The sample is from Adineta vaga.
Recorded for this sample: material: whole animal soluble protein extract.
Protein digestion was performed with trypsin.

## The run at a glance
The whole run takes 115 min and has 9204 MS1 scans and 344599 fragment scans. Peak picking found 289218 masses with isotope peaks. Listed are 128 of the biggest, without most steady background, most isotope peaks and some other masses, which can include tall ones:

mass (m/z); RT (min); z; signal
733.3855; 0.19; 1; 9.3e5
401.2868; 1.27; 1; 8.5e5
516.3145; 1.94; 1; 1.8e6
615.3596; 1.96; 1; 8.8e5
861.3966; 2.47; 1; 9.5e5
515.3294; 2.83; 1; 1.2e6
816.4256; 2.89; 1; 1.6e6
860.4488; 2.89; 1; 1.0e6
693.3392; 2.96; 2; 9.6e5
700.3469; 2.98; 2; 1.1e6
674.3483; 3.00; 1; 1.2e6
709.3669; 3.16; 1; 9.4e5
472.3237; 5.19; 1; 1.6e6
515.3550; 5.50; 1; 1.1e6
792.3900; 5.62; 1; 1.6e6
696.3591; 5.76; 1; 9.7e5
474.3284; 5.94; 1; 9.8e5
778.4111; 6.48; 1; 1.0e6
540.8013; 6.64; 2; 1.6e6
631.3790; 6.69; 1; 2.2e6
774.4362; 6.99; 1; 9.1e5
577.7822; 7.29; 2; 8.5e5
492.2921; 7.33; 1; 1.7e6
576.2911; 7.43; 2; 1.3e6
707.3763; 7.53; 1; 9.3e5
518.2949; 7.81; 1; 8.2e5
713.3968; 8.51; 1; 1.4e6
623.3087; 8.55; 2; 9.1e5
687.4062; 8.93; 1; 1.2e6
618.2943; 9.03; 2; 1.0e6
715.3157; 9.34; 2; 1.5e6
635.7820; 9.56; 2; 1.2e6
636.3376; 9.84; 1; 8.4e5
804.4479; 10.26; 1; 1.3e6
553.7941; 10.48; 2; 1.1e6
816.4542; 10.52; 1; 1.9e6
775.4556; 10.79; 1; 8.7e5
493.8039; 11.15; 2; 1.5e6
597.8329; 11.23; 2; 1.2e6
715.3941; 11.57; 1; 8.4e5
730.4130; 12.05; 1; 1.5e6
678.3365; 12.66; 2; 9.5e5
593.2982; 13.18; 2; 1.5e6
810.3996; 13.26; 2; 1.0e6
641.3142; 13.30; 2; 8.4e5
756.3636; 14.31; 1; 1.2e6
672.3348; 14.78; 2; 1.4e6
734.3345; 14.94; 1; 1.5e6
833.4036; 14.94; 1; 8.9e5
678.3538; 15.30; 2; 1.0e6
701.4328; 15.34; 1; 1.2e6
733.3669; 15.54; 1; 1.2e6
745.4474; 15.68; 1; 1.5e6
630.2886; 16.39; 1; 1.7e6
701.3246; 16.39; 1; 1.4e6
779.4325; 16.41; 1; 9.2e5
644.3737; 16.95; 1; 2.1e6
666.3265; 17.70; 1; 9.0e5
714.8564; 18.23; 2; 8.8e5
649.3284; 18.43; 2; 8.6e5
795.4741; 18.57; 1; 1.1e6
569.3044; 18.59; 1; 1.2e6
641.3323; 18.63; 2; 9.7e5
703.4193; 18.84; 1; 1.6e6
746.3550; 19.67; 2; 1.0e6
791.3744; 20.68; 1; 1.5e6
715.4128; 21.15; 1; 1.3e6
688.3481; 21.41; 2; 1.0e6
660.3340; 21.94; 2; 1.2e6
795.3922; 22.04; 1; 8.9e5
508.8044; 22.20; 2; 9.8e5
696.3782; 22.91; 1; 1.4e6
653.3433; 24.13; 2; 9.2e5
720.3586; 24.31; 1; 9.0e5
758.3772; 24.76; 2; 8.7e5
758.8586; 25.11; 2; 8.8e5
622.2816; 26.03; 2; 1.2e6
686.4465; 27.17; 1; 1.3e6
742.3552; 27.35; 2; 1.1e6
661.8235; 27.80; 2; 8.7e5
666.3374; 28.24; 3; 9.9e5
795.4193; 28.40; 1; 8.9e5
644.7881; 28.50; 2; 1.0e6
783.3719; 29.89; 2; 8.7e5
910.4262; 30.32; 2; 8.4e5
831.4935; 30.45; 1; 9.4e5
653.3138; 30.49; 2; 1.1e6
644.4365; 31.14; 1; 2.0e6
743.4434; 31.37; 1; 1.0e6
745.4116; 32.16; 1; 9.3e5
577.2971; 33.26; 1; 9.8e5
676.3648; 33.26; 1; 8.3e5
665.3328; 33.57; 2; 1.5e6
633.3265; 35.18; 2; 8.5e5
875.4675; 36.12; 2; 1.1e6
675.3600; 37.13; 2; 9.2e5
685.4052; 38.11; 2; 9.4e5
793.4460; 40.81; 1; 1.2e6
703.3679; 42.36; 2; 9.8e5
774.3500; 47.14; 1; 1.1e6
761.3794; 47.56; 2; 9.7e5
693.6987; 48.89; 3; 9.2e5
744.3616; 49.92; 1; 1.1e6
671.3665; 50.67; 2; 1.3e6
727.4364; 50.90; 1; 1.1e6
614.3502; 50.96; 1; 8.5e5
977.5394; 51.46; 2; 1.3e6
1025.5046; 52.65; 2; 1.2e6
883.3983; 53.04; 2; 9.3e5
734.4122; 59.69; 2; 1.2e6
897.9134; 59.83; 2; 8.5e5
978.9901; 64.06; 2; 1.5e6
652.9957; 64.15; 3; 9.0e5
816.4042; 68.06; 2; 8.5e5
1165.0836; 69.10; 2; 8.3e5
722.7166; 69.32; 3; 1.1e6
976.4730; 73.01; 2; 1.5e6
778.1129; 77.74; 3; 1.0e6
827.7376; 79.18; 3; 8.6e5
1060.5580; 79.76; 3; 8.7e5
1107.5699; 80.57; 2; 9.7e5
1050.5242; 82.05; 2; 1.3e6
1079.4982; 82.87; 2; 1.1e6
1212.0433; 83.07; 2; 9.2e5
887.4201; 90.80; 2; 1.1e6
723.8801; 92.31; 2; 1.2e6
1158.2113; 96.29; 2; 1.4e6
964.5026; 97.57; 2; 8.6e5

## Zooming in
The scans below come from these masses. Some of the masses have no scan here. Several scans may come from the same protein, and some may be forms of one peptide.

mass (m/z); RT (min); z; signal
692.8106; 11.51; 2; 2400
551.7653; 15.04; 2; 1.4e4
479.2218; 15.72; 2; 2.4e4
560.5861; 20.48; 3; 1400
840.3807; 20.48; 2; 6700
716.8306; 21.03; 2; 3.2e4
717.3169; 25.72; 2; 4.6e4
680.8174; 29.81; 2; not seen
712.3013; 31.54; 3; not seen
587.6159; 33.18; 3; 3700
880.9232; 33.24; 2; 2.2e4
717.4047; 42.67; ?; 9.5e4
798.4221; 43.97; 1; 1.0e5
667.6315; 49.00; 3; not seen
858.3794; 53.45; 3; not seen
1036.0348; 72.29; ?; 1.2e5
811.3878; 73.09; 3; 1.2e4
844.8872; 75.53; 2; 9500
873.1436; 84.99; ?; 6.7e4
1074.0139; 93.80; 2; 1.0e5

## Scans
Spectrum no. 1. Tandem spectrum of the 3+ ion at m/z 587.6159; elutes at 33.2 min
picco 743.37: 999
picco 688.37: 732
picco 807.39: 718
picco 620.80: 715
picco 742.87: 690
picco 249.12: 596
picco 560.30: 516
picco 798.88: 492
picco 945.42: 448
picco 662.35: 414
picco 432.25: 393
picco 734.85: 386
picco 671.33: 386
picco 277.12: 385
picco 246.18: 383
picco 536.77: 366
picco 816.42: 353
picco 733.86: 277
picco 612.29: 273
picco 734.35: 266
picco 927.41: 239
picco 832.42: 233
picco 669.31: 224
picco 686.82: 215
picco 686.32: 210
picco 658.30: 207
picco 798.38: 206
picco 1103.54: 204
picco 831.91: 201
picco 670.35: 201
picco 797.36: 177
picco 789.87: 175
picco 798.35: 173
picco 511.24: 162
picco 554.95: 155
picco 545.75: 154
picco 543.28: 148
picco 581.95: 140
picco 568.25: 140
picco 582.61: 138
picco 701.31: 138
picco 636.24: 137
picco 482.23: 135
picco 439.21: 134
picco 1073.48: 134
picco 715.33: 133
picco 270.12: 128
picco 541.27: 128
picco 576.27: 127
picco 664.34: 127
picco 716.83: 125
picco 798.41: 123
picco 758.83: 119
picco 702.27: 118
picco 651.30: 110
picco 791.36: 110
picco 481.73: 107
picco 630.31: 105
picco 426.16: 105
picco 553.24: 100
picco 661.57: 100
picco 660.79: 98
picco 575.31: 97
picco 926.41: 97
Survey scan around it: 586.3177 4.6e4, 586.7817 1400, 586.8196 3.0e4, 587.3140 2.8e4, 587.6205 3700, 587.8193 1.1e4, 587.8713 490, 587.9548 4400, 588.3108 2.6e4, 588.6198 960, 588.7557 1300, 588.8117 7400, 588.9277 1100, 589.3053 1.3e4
Fragment assignments: 246.18 y2 | 249.12 a2 | 277.12 b2 | 432.25 y4 | 439.21 int. LMHG | 511.24 int. ELMH | 543.28 y5-NH3 | 560.30 y5 | 581.95 precursor-NH3^3 | 612.29 y11-NH3^2 | 620.80 y11^2 | 630.31 a5 | 658.30 b5 | 670.35 y6-H2O | 671.33 y6-NH3 | 686.32 y12^2 | 686.82 y12^2 M+1 | 688.37 y6 | 715.33 b6 | 733.86 y13-H2O^2 | 734.35 y13-NH3^2 | 734.85 y13-NH3^2 M+1 | 742.87 y13^2 | 743.37 y13^2 M+1 | 798.38 y14-H2O^2 | 798.41 y7-H2O | 798.88 y14-NH3^2 | 807.39 y14^2 | 816.42 y7 | 927.41 b8-H2O | 945.42 b8 | 1073.48 b9 | 1103.54 y10
Best hit: FELMHGTEQQQADVK
ID confidence: secure

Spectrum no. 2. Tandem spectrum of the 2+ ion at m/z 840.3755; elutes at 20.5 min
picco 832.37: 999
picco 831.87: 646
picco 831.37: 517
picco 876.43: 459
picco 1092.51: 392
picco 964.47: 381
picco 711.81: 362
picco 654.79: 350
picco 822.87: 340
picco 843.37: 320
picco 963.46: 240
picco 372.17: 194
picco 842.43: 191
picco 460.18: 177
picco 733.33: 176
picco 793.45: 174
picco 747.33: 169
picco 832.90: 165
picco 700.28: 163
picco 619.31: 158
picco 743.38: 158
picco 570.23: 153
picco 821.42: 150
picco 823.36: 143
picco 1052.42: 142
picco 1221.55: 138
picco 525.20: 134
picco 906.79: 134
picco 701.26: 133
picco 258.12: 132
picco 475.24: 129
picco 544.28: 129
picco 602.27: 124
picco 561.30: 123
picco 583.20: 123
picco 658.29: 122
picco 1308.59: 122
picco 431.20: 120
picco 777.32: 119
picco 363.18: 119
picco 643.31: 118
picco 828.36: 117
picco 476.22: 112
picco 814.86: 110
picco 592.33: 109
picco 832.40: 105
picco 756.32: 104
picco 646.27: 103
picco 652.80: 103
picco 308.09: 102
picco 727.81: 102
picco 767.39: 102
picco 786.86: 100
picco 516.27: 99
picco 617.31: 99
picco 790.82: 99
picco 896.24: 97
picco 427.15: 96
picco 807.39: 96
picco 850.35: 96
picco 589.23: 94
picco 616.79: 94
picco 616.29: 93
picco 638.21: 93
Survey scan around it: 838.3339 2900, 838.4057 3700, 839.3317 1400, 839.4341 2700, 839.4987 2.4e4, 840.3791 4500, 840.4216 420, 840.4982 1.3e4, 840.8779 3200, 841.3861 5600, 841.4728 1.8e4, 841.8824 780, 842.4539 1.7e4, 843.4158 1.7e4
Fragment assignments: 258.12 b2 | 372.17 b3 | 475.24 y3 | 570.23 b5-H2O | 602.27 y10-H2O^2 | 646.27 y11-NH3^2 | 654.79 y11^2 | 711.81 y12^2 | 747.33 y13^2 | 831.37 precursor-H2O^2 | 831.87 precursor-NH3^2 | 832.37 precursor-NH3^2 M+1 | 876.43 y7 | 963.46 y8 | 1092.51 y9 | 1221.55 y10 | 1308.59 y11
Best hit: WANSEESGTDKNWR
ID confidence: secure

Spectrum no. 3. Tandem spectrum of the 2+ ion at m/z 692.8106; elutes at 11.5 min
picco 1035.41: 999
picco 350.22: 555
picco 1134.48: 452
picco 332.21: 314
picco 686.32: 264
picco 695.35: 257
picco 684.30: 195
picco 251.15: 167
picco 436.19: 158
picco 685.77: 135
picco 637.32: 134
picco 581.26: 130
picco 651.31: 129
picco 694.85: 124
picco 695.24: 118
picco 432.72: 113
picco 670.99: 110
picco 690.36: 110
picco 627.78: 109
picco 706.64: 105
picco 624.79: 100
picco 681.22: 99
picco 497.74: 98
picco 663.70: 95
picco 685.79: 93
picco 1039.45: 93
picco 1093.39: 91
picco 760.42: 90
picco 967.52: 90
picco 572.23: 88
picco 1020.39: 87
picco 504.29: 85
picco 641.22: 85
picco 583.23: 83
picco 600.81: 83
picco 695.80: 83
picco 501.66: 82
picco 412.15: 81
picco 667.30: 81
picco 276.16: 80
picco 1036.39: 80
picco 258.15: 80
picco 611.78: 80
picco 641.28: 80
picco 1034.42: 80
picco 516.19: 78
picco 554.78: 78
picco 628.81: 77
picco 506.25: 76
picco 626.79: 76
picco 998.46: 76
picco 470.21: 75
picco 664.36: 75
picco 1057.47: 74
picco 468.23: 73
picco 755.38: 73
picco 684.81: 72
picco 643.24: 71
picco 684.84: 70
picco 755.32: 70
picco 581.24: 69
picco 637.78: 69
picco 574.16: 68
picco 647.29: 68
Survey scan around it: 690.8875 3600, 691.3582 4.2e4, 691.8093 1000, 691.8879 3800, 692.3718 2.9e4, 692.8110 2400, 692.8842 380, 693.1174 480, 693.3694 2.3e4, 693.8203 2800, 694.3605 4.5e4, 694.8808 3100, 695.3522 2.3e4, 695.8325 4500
Fragment assignments: 251.15 b2 | 332.21 b3-H2O | 350.22 b3 | 504.29 b5 | 684.30 precursor-NH3^2 | 1035.41 y9 | 1134.48 y10
Best hit: HLVPGSEDQC(+57.02)DK
ID confidence: uncertain

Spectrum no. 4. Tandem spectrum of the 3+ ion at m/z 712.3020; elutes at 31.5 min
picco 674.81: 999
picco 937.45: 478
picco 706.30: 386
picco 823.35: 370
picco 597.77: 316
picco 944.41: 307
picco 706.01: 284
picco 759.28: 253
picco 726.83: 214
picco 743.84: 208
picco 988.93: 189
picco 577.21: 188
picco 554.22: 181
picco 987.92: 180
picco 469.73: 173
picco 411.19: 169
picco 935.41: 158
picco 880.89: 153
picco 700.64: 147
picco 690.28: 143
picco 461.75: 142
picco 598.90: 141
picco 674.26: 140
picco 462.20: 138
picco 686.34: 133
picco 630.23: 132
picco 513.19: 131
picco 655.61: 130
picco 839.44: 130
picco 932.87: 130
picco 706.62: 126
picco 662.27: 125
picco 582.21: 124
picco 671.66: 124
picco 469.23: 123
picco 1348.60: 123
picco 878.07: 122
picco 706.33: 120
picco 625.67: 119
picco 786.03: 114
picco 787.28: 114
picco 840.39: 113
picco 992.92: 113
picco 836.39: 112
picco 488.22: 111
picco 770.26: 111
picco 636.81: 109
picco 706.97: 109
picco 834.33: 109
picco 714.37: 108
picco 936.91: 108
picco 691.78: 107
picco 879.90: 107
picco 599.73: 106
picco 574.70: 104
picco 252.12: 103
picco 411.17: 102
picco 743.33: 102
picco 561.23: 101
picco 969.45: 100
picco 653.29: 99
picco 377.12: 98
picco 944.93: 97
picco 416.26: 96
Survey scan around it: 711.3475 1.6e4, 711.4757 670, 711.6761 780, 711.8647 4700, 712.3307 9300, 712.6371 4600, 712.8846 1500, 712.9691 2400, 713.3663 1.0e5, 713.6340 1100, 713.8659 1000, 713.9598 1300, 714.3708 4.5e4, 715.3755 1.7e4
Fragment assignments: 377.12 b3 | 469.23 y8^2 | 597.77 y10^2 | 599.73 b10^2 | 674.81 y12^2 | 706.30 precursor-H2O^3 | 706.62 precursor-NH3^3 | 743.33 y13^2 | 787.28 b6 | 823.35 y14^2 | 840.39 y7 | 879.90 y15^2 | 935.41 y16-H2O^2 | 937.45 y8 | 944.41 y16^2 | 987.92 y17^2 | 1348.60 y12
Best hit: C(+57.02)SELC(+57.02)HPGPC(+57.02)PTC(+57.02)TAM(+15.99)IK
ID confidence: secure

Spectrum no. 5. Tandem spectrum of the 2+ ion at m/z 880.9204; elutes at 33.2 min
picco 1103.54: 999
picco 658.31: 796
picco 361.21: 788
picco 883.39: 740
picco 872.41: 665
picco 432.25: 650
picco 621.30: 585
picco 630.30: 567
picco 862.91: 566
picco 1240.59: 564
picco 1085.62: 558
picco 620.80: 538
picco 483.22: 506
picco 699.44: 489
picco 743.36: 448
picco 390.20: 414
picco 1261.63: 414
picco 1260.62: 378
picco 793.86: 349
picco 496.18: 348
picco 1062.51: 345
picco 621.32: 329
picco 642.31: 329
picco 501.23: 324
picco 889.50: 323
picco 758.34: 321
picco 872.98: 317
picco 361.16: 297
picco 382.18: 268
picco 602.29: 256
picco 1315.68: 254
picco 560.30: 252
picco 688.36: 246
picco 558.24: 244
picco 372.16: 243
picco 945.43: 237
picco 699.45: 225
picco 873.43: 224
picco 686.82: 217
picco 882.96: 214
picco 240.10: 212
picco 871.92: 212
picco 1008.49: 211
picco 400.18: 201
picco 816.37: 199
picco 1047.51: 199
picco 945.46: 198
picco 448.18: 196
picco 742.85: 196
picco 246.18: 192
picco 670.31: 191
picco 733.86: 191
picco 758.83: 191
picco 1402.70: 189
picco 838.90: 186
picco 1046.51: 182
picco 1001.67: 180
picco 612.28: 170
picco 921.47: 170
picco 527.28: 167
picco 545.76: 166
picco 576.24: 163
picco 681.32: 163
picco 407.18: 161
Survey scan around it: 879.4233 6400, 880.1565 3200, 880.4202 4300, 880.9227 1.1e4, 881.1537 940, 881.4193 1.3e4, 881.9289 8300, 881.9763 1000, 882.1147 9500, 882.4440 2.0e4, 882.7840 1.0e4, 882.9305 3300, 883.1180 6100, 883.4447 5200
The same neutral mass as scan 1, in a different charge state and at about the same time. Recurring here: that scan's b8, y2, y4, y5, y6, y10, y11^2 and y13^2.
Fragment assignments: 246.18 y2 | 361.21 y3 | 390.20 b3 | 432.25 y4 | 560.30 y5 | 612.28 y11-NH3^2 | 620.80 y11^2 | 621.30 y11^2 M+1 | 630.30 a5 | 658.31 b5 | 688.36 y6 | 733.86 y13-H2O^2 | 742.85 y13^2 | 758.34 b13^2 | 816.37 b7 | 871.92 precursor-H2O^2 | 872.41 precursor-NH3^2 | 945.43 b8 | 945.46 y8 | 1046.51 y9 | 1047.51 y9 M+1 | 1103.54 y10 | 1240.59 y11
Best hit: FELMHGTEQQQADVK
ID confidence: secure

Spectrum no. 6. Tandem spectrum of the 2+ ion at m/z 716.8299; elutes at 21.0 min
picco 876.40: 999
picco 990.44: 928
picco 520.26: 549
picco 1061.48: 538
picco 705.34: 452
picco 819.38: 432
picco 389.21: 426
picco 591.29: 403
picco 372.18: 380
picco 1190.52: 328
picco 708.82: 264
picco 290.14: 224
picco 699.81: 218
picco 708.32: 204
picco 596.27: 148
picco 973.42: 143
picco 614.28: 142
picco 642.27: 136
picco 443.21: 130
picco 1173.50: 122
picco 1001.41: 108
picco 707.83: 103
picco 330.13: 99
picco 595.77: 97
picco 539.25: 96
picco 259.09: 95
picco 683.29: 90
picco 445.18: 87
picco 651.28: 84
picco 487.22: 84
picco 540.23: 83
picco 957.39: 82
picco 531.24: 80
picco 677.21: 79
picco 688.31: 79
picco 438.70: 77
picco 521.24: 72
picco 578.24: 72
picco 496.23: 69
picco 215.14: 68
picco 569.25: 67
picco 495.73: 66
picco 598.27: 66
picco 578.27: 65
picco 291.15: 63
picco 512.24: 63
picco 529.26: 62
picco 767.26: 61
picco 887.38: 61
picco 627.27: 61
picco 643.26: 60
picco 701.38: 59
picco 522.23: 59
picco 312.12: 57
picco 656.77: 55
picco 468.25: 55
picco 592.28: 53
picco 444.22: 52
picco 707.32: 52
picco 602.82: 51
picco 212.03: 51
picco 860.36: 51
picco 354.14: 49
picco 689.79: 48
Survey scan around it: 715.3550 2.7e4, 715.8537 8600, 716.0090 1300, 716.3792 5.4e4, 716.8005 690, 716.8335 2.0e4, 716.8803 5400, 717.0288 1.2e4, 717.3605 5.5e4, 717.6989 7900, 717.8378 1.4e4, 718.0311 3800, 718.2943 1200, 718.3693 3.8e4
Fragment assignments: 215.14 a2 | 259.09 int. EE | 290.14 y2 | 312.12 int. EEA-H2O | 330.13 int. EEA | 372.18 b3 | 389.21 y3 | 438.70 y8^2 | 443.21 b4 | 495.73 y9^2 | 496.23 y9^2 M+1 | 520.26 y4 | 531.24 y10^2 | 539.25 b5-H2O | 540.23 b5-NH3 | 591.29 y5 | 595.77 y11^2 | 596.27 b6-H2O | 614.28 b6 | 651.28 y12-H2O^2 | 688.31 y6-NH3 | 705.34 y6 | 707.83 precursor-H2O^2 | 708.32 precursor-NH3^2 | 708.82 precursor-NH3^2 M+1 | 819.38 y7 | 876.40 y8 | 973.42 y9-NH3 | 990.44 y9 | 1061.48 y10 | 1173.50 y11-NH3 | 1190.52 y11
Best hit: LEEANGNNAMVDR
ID confidence: secure

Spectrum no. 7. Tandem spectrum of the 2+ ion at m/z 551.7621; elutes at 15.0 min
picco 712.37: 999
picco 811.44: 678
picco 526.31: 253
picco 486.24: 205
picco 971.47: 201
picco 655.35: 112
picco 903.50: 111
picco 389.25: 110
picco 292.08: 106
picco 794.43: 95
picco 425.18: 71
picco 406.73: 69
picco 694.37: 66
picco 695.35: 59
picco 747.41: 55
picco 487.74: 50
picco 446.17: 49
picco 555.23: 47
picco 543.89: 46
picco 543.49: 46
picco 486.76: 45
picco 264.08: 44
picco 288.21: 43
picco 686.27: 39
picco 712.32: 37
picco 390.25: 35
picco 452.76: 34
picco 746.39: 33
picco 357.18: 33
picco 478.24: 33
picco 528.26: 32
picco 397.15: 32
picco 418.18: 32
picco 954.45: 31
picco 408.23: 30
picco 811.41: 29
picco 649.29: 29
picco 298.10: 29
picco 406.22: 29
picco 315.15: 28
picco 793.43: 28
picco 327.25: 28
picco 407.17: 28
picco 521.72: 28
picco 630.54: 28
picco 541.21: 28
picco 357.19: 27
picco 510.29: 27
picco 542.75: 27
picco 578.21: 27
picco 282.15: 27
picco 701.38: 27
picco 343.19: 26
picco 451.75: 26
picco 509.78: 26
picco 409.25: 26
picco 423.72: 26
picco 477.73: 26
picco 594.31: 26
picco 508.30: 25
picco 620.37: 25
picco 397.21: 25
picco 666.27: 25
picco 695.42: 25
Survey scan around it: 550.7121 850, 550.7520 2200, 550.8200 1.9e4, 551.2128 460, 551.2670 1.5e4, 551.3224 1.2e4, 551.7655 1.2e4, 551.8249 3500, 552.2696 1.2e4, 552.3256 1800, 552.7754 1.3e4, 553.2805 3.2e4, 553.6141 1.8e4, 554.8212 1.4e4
Fragment assignments: 264.08 a2 | 288.21 y2 | 292.08 b2 | 389.25 y3 | 406.22 y7^2 | 425.18 int. GEHT | 446.17 int. C(+57.02)VGE | 477.73 y8-NH3^2 | 486.24 y8^2 | 508.30 y4-H2O | 526.31 y4 | 542.75 precursor-H2O^2 | 655.35 y5 | 694.37 y6-H2O | 695.35 y6-NH3 | 712.37 y6 | 793.43 y7-H2O | 811.44 y7 | 954.45 y8-NH3 | 971.47 y8
Best hit: MC(+57.02)VGEHTLR
ID confidence: secure

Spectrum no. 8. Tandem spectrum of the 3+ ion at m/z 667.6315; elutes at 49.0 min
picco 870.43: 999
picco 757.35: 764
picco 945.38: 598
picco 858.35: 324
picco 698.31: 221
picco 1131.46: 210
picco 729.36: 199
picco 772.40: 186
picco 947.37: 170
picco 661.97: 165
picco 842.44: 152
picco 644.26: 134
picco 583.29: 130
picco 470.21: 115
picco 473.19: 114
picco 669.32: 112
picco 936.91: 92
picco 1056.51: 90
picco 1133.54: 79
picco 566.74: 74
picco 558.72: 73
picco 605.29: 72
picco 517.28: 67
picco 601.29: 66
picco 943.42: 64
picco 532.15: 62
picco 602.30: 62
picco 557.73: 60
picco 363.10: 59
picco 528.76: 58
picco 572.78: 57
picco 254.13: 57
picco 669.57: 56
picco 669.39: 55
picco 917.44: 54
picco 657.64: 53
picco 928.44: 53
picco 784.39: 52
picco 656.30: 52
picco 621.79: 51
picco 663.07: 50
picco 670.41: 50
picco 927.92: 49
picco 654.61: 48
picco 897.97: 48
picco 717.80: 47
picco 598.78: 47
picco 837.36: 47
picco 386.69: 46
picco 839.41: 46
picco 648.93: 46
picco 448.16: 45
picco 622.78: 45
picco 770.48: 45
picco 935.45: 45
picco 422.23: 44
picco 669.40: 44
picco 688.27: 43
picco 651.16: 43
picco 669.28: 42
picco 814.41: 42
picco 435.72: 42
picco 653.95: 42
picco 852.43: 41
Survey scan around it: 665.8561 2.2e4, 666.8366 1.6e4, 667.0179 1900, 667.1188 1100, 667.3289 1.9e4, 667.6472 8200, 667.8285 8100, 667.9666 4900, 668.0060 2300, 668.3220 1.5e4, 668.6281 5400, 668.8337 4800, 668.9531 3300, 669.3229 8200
Fragment assignments: no assignments
Best hit: no peptide assigned

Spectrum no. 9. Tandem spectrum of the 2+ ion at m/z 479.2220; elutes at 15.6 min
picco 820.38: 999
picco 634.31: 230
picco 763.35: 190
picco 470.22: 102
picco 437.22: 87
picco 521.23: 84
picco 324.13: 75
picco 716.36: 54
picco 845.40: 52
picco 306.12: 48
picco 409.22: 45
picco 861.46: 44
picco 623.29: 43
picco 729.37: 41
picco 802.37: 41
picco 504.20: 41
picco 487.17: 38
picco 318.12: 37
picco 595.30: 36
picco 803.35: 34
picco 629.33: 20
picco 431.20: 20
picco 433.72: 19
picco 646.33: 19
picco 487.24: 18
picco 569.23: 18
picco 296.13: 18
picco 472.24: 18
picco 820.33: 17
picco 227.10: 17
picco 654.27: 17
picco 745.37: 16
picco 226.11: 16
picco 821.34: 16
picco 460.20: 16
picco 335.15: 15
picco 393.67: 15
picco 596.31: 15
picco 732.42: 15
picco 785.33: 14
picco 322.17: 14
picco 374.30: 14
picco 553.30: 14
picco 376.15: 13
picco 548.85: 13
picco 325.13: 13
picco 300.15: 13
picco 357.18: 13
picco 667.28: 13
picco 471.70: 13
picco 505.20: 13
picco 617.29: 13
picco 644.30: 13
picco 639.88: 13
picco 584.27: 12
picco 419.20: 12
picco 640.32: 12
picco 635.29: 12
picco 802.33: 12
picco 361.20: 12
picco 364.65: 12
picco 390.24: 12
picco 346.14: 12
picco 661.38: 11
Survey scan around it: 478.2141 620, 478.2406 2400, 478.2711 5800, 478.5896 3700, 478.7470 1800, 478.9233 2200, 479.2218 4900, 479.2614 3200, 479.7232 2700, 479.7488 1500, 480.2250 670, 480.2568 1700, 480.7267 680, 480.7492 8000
Fragment assignments: 296.13 a3 | 306.12 b3-H2O | 318.12 y2-NH3 | 324.13 b3 | 335.15 y2 | 409.22 a4 | 419.20 b4-H2O | 437.22 b4 | 460.20 int. LWC(+57.02) | 470.22 precursor-H2O^2 | 504.20 y3-NH3 | 521.23 y3 | 595.30 a5 | 617.29 y4-NH3 | 623.29 b5 | 634.31 y4 | 763.35 y5 | 802.37 y6-H2O | 803.35 y6-NH3 | 820.38 y6
Best hit: HGELWC(+57.02)R
ID confidence: secure

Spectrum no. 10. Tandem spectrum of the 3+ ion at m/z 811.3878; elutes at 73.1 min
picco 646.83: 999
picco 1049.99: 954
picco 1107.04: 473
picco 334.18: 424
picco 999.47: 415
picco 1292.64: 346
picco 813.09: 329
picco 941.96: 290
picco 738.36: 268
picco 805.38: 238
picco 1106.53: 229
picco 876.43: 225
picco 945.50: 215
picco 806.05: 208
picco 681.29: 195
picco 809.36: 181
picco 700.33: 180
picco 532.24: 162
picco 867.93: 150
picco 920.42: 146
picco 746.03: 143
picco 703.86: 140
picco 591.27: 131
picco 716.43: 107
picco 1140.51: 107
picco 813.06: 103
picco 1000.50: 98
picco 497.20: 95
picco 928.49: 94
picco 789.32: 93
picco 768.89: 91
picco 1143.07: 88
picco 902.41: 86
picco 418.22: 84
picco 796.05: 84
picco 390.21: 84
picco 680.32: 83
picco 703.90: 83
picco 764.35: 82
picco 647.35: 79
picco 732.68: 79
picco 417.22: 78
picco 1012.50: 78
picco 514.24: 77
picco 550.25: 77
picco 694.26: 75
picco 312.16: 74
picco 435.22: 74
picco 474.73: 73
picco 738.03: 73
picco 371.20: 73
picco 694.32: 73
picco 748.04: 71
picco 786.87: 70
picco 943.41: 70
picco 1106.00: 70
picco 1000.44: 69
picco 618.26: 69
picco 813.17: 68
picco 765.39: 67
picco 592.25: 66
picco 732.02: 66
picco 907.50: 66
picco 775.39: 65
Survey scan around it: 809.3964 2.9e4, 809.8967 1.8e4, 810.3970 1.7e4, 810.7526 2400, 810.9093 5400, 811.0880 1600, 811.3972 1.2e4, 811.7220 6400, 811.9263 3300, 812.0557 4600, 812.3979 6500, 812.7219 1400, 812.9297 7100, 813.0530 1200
Fragment assignments: no assignments
Best hit: unassigned

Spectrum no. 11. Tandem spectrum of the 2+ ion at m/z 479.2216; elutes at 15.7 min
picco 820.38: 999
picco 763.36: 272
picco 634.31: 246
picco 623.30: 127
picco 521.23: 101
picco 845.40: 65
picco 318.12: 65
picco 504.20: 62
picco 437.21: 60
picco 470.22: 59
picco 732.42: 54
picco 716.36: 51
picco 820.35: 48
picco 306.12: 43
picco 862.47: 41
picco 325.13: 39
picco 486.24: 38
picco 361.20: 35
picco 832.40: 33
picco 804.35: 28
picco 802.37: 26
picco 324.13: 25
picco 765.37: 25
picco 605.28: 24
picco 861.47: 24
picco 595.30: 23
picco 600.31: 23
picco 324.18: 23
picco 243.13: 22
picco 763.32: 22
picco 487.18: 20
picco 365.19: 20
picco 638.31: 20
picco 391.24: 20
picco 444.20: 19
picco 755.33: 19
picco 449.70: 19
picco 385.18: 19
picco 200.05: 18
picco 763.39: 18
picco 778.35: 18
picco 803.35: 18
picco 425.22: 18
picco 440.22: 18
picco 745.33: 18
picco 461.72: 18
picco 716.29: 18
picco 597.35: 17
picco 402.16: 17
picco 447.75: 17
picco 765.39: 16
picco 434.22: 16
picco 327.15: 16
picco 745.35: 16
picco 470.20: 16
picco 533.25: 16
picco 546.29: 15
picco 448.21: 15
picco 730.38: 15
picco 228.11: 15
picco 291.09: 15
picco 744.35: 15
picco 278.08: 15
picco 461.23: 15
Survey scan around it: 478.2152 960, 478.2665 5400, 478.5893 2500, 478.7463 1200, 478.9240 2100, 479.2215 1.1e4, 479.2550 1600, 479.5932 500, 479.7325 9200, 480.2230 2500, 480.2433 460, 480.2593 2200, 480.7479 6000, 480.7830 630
The same precursor as scan 9 and at about the same time. The peaks in common include that scan's b3, b4, b5, y3, y4, y5 and y6.
Fragment assignments: 243.13 int. EL | 306.12 b3-H2O | 318.12 y2-NH3 | 324.13 b3 | 437.21 b4 | 470.22 precursor-H2O^2 | 486.24 int. GELW | 504.20 y3-NH3 | 521.23 y3 | 595.30 a5 | 605.28 b5-H2O | 623.30 b5 | 634.31 y4 | 745.35 y5-H2O | 763.36 y5 | 802.37 y6-H2O | 803.35 y6-NH3 | 820.38 y6
Best hit: HGELWC(+57.02)R
ID confidence: secure

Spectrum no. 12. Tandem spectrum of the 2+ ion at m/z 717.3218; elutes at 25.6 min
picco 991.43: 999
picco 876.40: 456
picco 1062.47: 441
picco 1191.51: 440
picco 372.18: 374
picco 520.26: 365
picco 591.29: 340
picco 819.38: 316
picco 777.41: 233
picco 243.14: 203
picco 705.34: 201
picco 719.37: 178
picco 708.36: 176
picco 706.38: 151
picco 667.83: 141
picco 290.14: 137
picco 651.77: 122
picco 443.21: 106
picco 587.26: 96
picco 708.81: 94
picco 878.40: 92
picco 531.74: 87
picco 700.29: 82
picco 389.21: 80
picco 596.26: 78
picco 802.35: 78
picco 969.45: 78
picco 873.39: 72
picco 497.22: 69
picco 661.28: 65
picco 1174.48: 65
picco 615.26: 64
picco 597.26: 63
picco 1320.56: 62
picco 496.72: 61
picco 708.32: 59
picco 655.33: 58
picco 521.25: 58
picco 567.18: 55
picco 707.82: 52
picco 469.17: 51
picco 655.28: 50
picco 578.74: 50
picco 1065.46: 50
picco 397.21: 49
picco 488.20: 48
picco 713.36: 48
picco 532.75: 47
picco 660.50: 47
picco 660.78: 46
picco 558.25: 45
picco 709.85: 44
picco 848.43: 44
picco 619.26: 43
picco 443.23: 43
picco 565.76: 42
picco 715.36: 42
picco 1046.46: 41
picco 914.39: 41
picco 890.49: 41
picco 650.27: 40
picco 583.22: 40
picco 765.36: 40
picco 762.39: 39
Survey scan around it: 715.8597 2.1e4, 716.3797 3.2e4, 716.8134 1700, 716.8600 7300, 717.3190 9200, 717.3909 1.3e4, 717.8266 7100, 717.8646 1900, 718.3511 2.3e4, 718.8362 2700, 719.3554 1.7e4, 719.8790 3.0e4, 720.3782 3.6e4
Against scan 6, this peptide measures about 0.98 Da heavier. Recurring here: that scan's b4, y2, y3, y4, y5, y6, y7 and y8. Shifted by that mass, divided by the ion's charge: that scan's b6 to 615.26, y9 to 991.43, y10 to 1062.47, y10^2 to 531.74, y11 to 1191.51.
Fragment assignments: 243.14 b2 | 290.14 y2 | 372.18 b3 | 389.21 y3 | 443.21 b4 | 520.26 y4 | 531.74 y10^2 | 558.25 b5 | 587.26 y11-H2O^2 | 591.29 y5 | 596.26 y11^2 | 597.26 b6-H2O | 615.26 b6 | 651.77 y12-H2O^2 | 660.78 y12^2 | 705.34 y6 | 708.32 precursor-H2O^2 | 708.81 precursor-NH3^2 | 802.35 y7-NH3 | 819.38 y7 | 876.40 y8 | 914.39 b9 | 991.43 y9 | 1062.47 y10 | 1174.48 y11-NH3 | 1191.51 y11 | 1320.56 y12
Best hit: LEEAN(+0.98)GNNAMVDR
ID confidence: secure

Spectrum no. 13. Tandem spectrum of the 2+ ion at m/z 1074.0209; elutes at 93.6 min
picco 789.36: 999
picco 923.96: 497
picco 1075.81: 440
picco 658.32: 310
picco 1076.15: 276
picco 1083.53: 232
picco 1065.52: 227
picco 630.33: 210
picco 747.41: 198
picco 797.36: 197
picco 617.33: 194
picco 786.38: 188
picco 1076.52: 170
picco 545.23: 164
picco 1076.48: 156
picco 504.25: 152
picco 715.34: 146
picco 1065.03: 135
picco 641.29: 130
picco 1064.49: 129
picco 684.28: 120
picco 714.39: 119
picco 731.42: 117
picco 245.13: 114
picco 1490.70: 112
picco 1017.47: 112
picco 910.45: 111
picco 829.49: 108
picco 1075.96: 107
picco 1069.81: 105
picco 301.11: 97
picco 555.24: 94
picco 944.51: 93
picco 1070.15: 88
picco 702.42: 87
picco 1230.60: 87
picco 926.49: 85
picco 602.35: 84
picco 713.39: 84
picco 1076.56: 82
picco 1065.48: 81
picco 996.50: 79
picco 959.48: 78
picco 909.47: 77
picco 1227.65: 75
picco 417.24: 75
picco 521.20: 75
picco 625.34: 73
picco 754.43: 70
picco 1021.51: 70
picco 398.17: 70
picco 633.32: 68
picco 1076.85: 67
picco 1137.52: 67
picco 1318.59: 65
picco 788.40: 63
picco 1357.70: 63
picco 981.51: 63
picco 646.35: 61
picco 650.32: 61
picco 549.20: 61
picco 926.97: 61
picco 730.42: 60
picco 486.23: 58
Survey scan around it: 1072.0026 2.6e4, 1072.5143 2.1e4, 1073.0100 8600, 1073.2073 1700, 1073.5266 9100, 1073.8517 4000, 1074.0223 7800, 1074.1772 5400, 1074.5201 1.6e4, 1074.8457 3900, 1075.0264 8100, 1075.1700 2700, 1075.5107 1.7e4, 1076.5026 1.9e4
Fragment assignments: 301.11 b3 | 398.17 b4 | 417.24 y3 | 545.23 b5 | 630.33 a6 | 641.29 b6-NH3 | 658.32 b6 | 715.34 b7 | 786.38 b8 | 909.47 y7 | 923.96 y16^2 | 959.48 y17^2 | 996.50 y8
Best hit: NDAPFIGAM(+15.99)FASDTLYELR
ID confidence: probable

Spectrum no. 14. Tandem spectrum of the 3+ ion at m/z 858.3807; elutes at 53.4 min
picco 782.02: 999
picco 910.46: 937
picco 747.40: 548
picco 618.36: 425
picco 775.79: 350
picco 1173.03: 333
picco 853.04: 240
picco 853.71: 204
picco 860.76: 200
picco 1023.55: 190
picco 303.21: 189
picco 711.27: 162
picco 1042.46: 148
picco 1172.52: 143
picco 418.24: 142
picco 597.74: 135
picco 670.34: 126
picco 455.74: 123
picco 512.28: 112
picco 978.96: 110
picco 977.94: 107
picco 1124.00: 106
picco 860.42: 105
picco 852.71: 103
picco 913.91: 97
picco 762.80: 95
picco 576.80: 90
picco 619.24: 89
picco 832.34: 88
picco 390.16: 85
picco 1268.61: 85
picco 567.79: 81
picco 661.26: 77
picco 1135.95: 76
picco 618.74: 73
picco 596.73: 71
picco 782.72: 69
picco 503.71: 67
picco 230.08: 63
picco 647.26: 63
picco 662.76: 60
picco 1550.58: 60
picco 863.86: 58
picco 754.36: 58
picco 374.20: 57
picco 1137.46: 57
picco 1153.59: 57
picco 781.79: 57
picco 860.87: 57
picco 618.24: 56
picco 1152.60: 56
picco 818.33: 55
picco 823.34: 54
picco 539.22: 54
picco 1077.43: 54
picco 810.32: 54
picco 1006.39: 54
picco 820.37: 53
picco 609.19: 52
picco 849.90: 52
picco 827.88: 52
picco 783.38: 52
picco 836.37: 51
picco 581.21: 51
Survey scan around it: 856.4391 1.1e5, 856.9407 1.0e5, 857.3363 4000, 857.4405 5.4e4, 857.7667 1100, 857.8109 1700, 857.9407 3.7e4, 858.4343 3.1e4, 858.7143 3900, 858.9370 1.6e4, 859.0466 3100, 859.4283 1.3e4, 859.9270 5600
Fragment assignments: 230.08 b2 | 303.21 y2 | 374.20 y6^2 | 390.16 int. PYE | 418.24 y3 | 455.74 y7^2 | 512.28 y8^2 | 567.79 y9-H2O^2 | 576.80 y9^2 | 618.24 b10^2 | 618.36 y5 | 618.74 b10^2 M+1 | 619.24 b5 | 711.27 b12^2 | 747.40 y6 | 775.79 b13^2 | 782.02 y19^3 | 820.37 y20^3 | 823.34 b14-H2O^2 | 832.34 b14^2 | 852.71 precursor-NH3^3 | 853.04 precursor-NH3^3 M+1 | 910.46 y7 | 913.91 y15^2 | 977.94 y16^2 | 1023.55 y8 | 1042.46 y17^2 | 1124.00 y18^2 | 1135.95 b19^2 | 1152.60 y9 | 1172.52 y19^2 | 1173.03 y19^2 M+1 | 1550.58 b13
Best hit: NDPYEKDDEEADEIYESIDKR
ID confidence: secure

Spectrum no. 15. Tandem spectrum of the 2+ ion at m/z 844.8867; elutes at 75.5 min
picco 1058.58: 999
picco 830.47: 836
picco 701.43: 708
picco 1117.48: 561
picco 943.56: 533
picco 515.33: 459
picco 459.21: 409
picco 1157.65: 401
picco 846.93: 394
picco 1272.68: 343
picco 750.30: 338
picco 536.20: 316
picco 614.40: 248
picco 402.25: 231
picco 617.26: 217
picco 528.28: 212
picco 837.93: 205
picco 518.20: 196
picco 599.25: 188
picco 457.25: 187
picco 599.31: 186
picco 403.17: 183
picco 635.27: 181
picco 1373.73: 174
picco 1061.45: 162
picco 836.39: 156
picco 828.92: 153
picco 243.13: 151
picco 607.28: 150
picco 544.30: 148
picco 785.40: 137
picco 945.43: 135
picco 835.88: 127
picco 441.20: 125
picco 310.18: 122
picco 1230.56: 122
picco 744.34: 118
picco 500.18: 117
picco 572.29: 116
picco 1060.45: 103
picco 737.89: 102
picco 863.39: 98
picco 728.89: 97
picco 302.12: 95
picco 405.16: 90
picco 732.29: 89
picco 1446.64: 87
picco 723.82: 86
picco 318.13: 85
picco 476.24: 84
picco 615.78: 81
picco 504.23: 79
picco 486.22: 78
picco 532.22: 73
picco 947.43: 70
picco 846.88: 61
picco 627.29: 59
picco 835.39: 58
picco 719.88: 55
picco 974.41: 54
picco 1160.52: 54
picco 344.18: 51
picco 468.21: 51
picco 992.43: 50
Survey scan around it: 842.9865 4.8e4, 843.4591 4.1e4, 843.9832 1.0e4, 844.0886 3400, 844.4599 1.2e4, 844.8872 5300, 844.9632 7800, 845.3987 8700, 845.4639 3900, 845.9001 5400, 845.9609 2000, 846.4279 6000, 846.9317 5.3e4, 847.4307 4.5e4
Fragment assignments: 243.13 b2 | 310.18 y2 | 344.18 b3 | 441.20 b4-H2O | 457.25 y3 | 459.21 b4 | 528.28 y4 | 544.30 a5 | 572.29 b5 | 599.31 y5 | 607.28 y10-NH3^2 | 615.78 y10^2 | 723.82 y12^2 | 744.34 b7 | 785.40 y6 | 835.88 precursor-H2O^2 | 836.39 precursor-H2O^2 M+1 | 945.43 y7 | 1060.45 y8 | 1117.48 y9 | 1230.56 y10 | 1446.64 y12
Best hit: LETDIGDC(+57.02)WAAFYK
ID confidence: secure

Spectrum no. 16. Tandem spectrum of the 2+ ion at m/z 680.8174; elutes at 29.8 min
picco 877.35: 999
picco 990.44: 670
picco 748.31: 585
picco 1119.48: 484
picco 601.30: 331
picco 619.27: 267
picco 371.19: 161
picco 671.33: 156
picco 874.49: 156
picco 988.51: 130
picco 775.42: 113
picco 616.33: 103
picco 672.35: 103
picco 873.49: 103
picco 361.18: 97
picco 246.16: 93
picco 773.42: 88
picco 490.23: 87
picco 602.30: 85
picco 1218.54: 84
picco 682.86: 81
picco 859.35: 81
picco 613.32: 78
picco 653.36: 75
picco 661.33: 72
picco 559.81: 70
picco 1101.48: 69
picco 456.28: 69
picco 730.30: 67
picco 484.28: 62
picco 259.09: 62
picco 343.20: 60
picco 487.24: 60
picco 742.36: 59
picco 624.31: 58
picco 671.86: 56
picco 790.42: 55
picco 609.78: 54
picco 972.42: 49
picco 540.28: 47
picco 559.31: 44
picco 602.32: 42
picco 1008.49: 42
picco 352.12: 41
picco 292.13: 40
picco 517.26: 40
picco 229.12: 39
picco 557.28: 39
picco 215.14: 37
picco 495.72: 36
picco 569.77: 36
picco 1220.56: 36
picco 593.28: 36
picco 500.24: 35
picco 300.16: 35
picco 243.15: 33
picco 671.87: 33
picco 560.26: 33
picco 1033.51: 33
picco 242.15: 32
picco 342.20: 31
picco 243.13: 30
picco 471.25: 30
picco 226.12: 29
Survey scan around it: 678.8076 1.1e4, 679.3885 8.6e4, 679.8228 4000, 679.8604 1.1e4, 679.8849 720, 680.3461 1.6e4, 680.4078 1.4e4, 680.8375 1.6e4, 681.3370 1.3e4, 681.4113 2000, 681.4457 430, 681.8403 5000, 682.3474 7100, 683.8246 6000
Fragment assignments: no assignments
Best hit: not identified

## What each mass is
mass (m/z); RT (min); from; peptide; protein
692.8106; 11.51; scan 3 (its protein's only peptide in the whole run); HLVPGSEDQC(+57.02)DK (uncertain); Pericentriolar material 1 protein C-terminal domain-containing protein (A0A815N0R3), if the peptide is right (rests on one peptide)
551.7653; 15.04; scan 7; MC(+57.02)VGEHTLR; Transcriptional repressor NF-X1 (A0A813PC47)
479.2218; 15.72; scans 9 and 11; HGELWC(+57.02)R; Pre-mRNA-processing factor 6 (A0A815R8E7)
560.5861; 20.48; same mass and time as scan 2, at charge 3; WANSEESGTDKNWR; Transcriptional repressor NF-X1 (A0A813PC47)
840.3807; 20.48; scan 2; WANSEESGTDKNWR; Transcriptional repressor NF-X1 (A0A813PC47)
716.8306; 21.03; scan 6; LEEANGNNAMVDR; a variant or close relative of Pre-mRNA-processing factor 6 (A0A815R8E7)
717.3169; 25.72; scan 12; LEEAN(+0.98)GNNAMVDR; a variant or close relative of Pre-mRNA-processing factor 6 (A0A815R8E7)
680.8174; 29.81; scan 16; unlabelled; -
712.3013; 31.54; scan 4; C(+57.02)SELC(+57.02)HPGPC(+57.02)PTC(+57.02)TAM(+15.99)IK; a variant or close relative of Transcriptional repressor NF-X1 (A0A813PC47)
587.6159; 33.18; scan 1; FELMHGTEQQQADVK; a variant or close relative of Pre-mRNA-processing factor 6 (A0A815R8E7)
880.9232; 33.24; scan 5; FELMHGTEQQQADVK; a variant or close relative of Pre-mRNA-processing factor 6 (A0A815R8E7)
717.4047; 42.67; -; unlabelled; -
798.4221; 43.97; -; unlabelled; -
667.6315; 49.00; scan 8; unlabelled; -
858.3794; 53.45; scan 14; NDPYEKDDEEADEIYESIDKR; Pre-mRNA-processing factor 6 (A0A815R8E7)
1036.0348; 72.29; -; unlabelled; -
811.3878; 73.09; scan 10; unlabelled; -
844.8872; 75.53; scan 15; LETDIGDC(+57.02)WAAFYK; Pre-mRNA-processing factor 6 (A0A815R8E7)
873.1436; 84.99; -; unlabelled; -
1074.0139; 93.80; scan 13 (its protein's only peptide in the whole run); NDAPFIGAM(+15.99)FASDTLYELR; PDZ domain-containing protein (A0A813YSL3) (rests on one peptide)

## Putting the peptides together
- Scans 1, 5, 6, 9, 11, 12, 14 and 15: 5 peptides of Pre-mRNA-processing factor 6 (JYZ213_LOCUS41952, A0A815R8E7, Adineta steineri) or of its close relatives.
- Scans 2, 4 and 7: 3 peptides of Transcriptional repressor NF-X1 (EDS130_LOCUS2171, A0A813PC47, Adineta ricciae) or of its close relatives.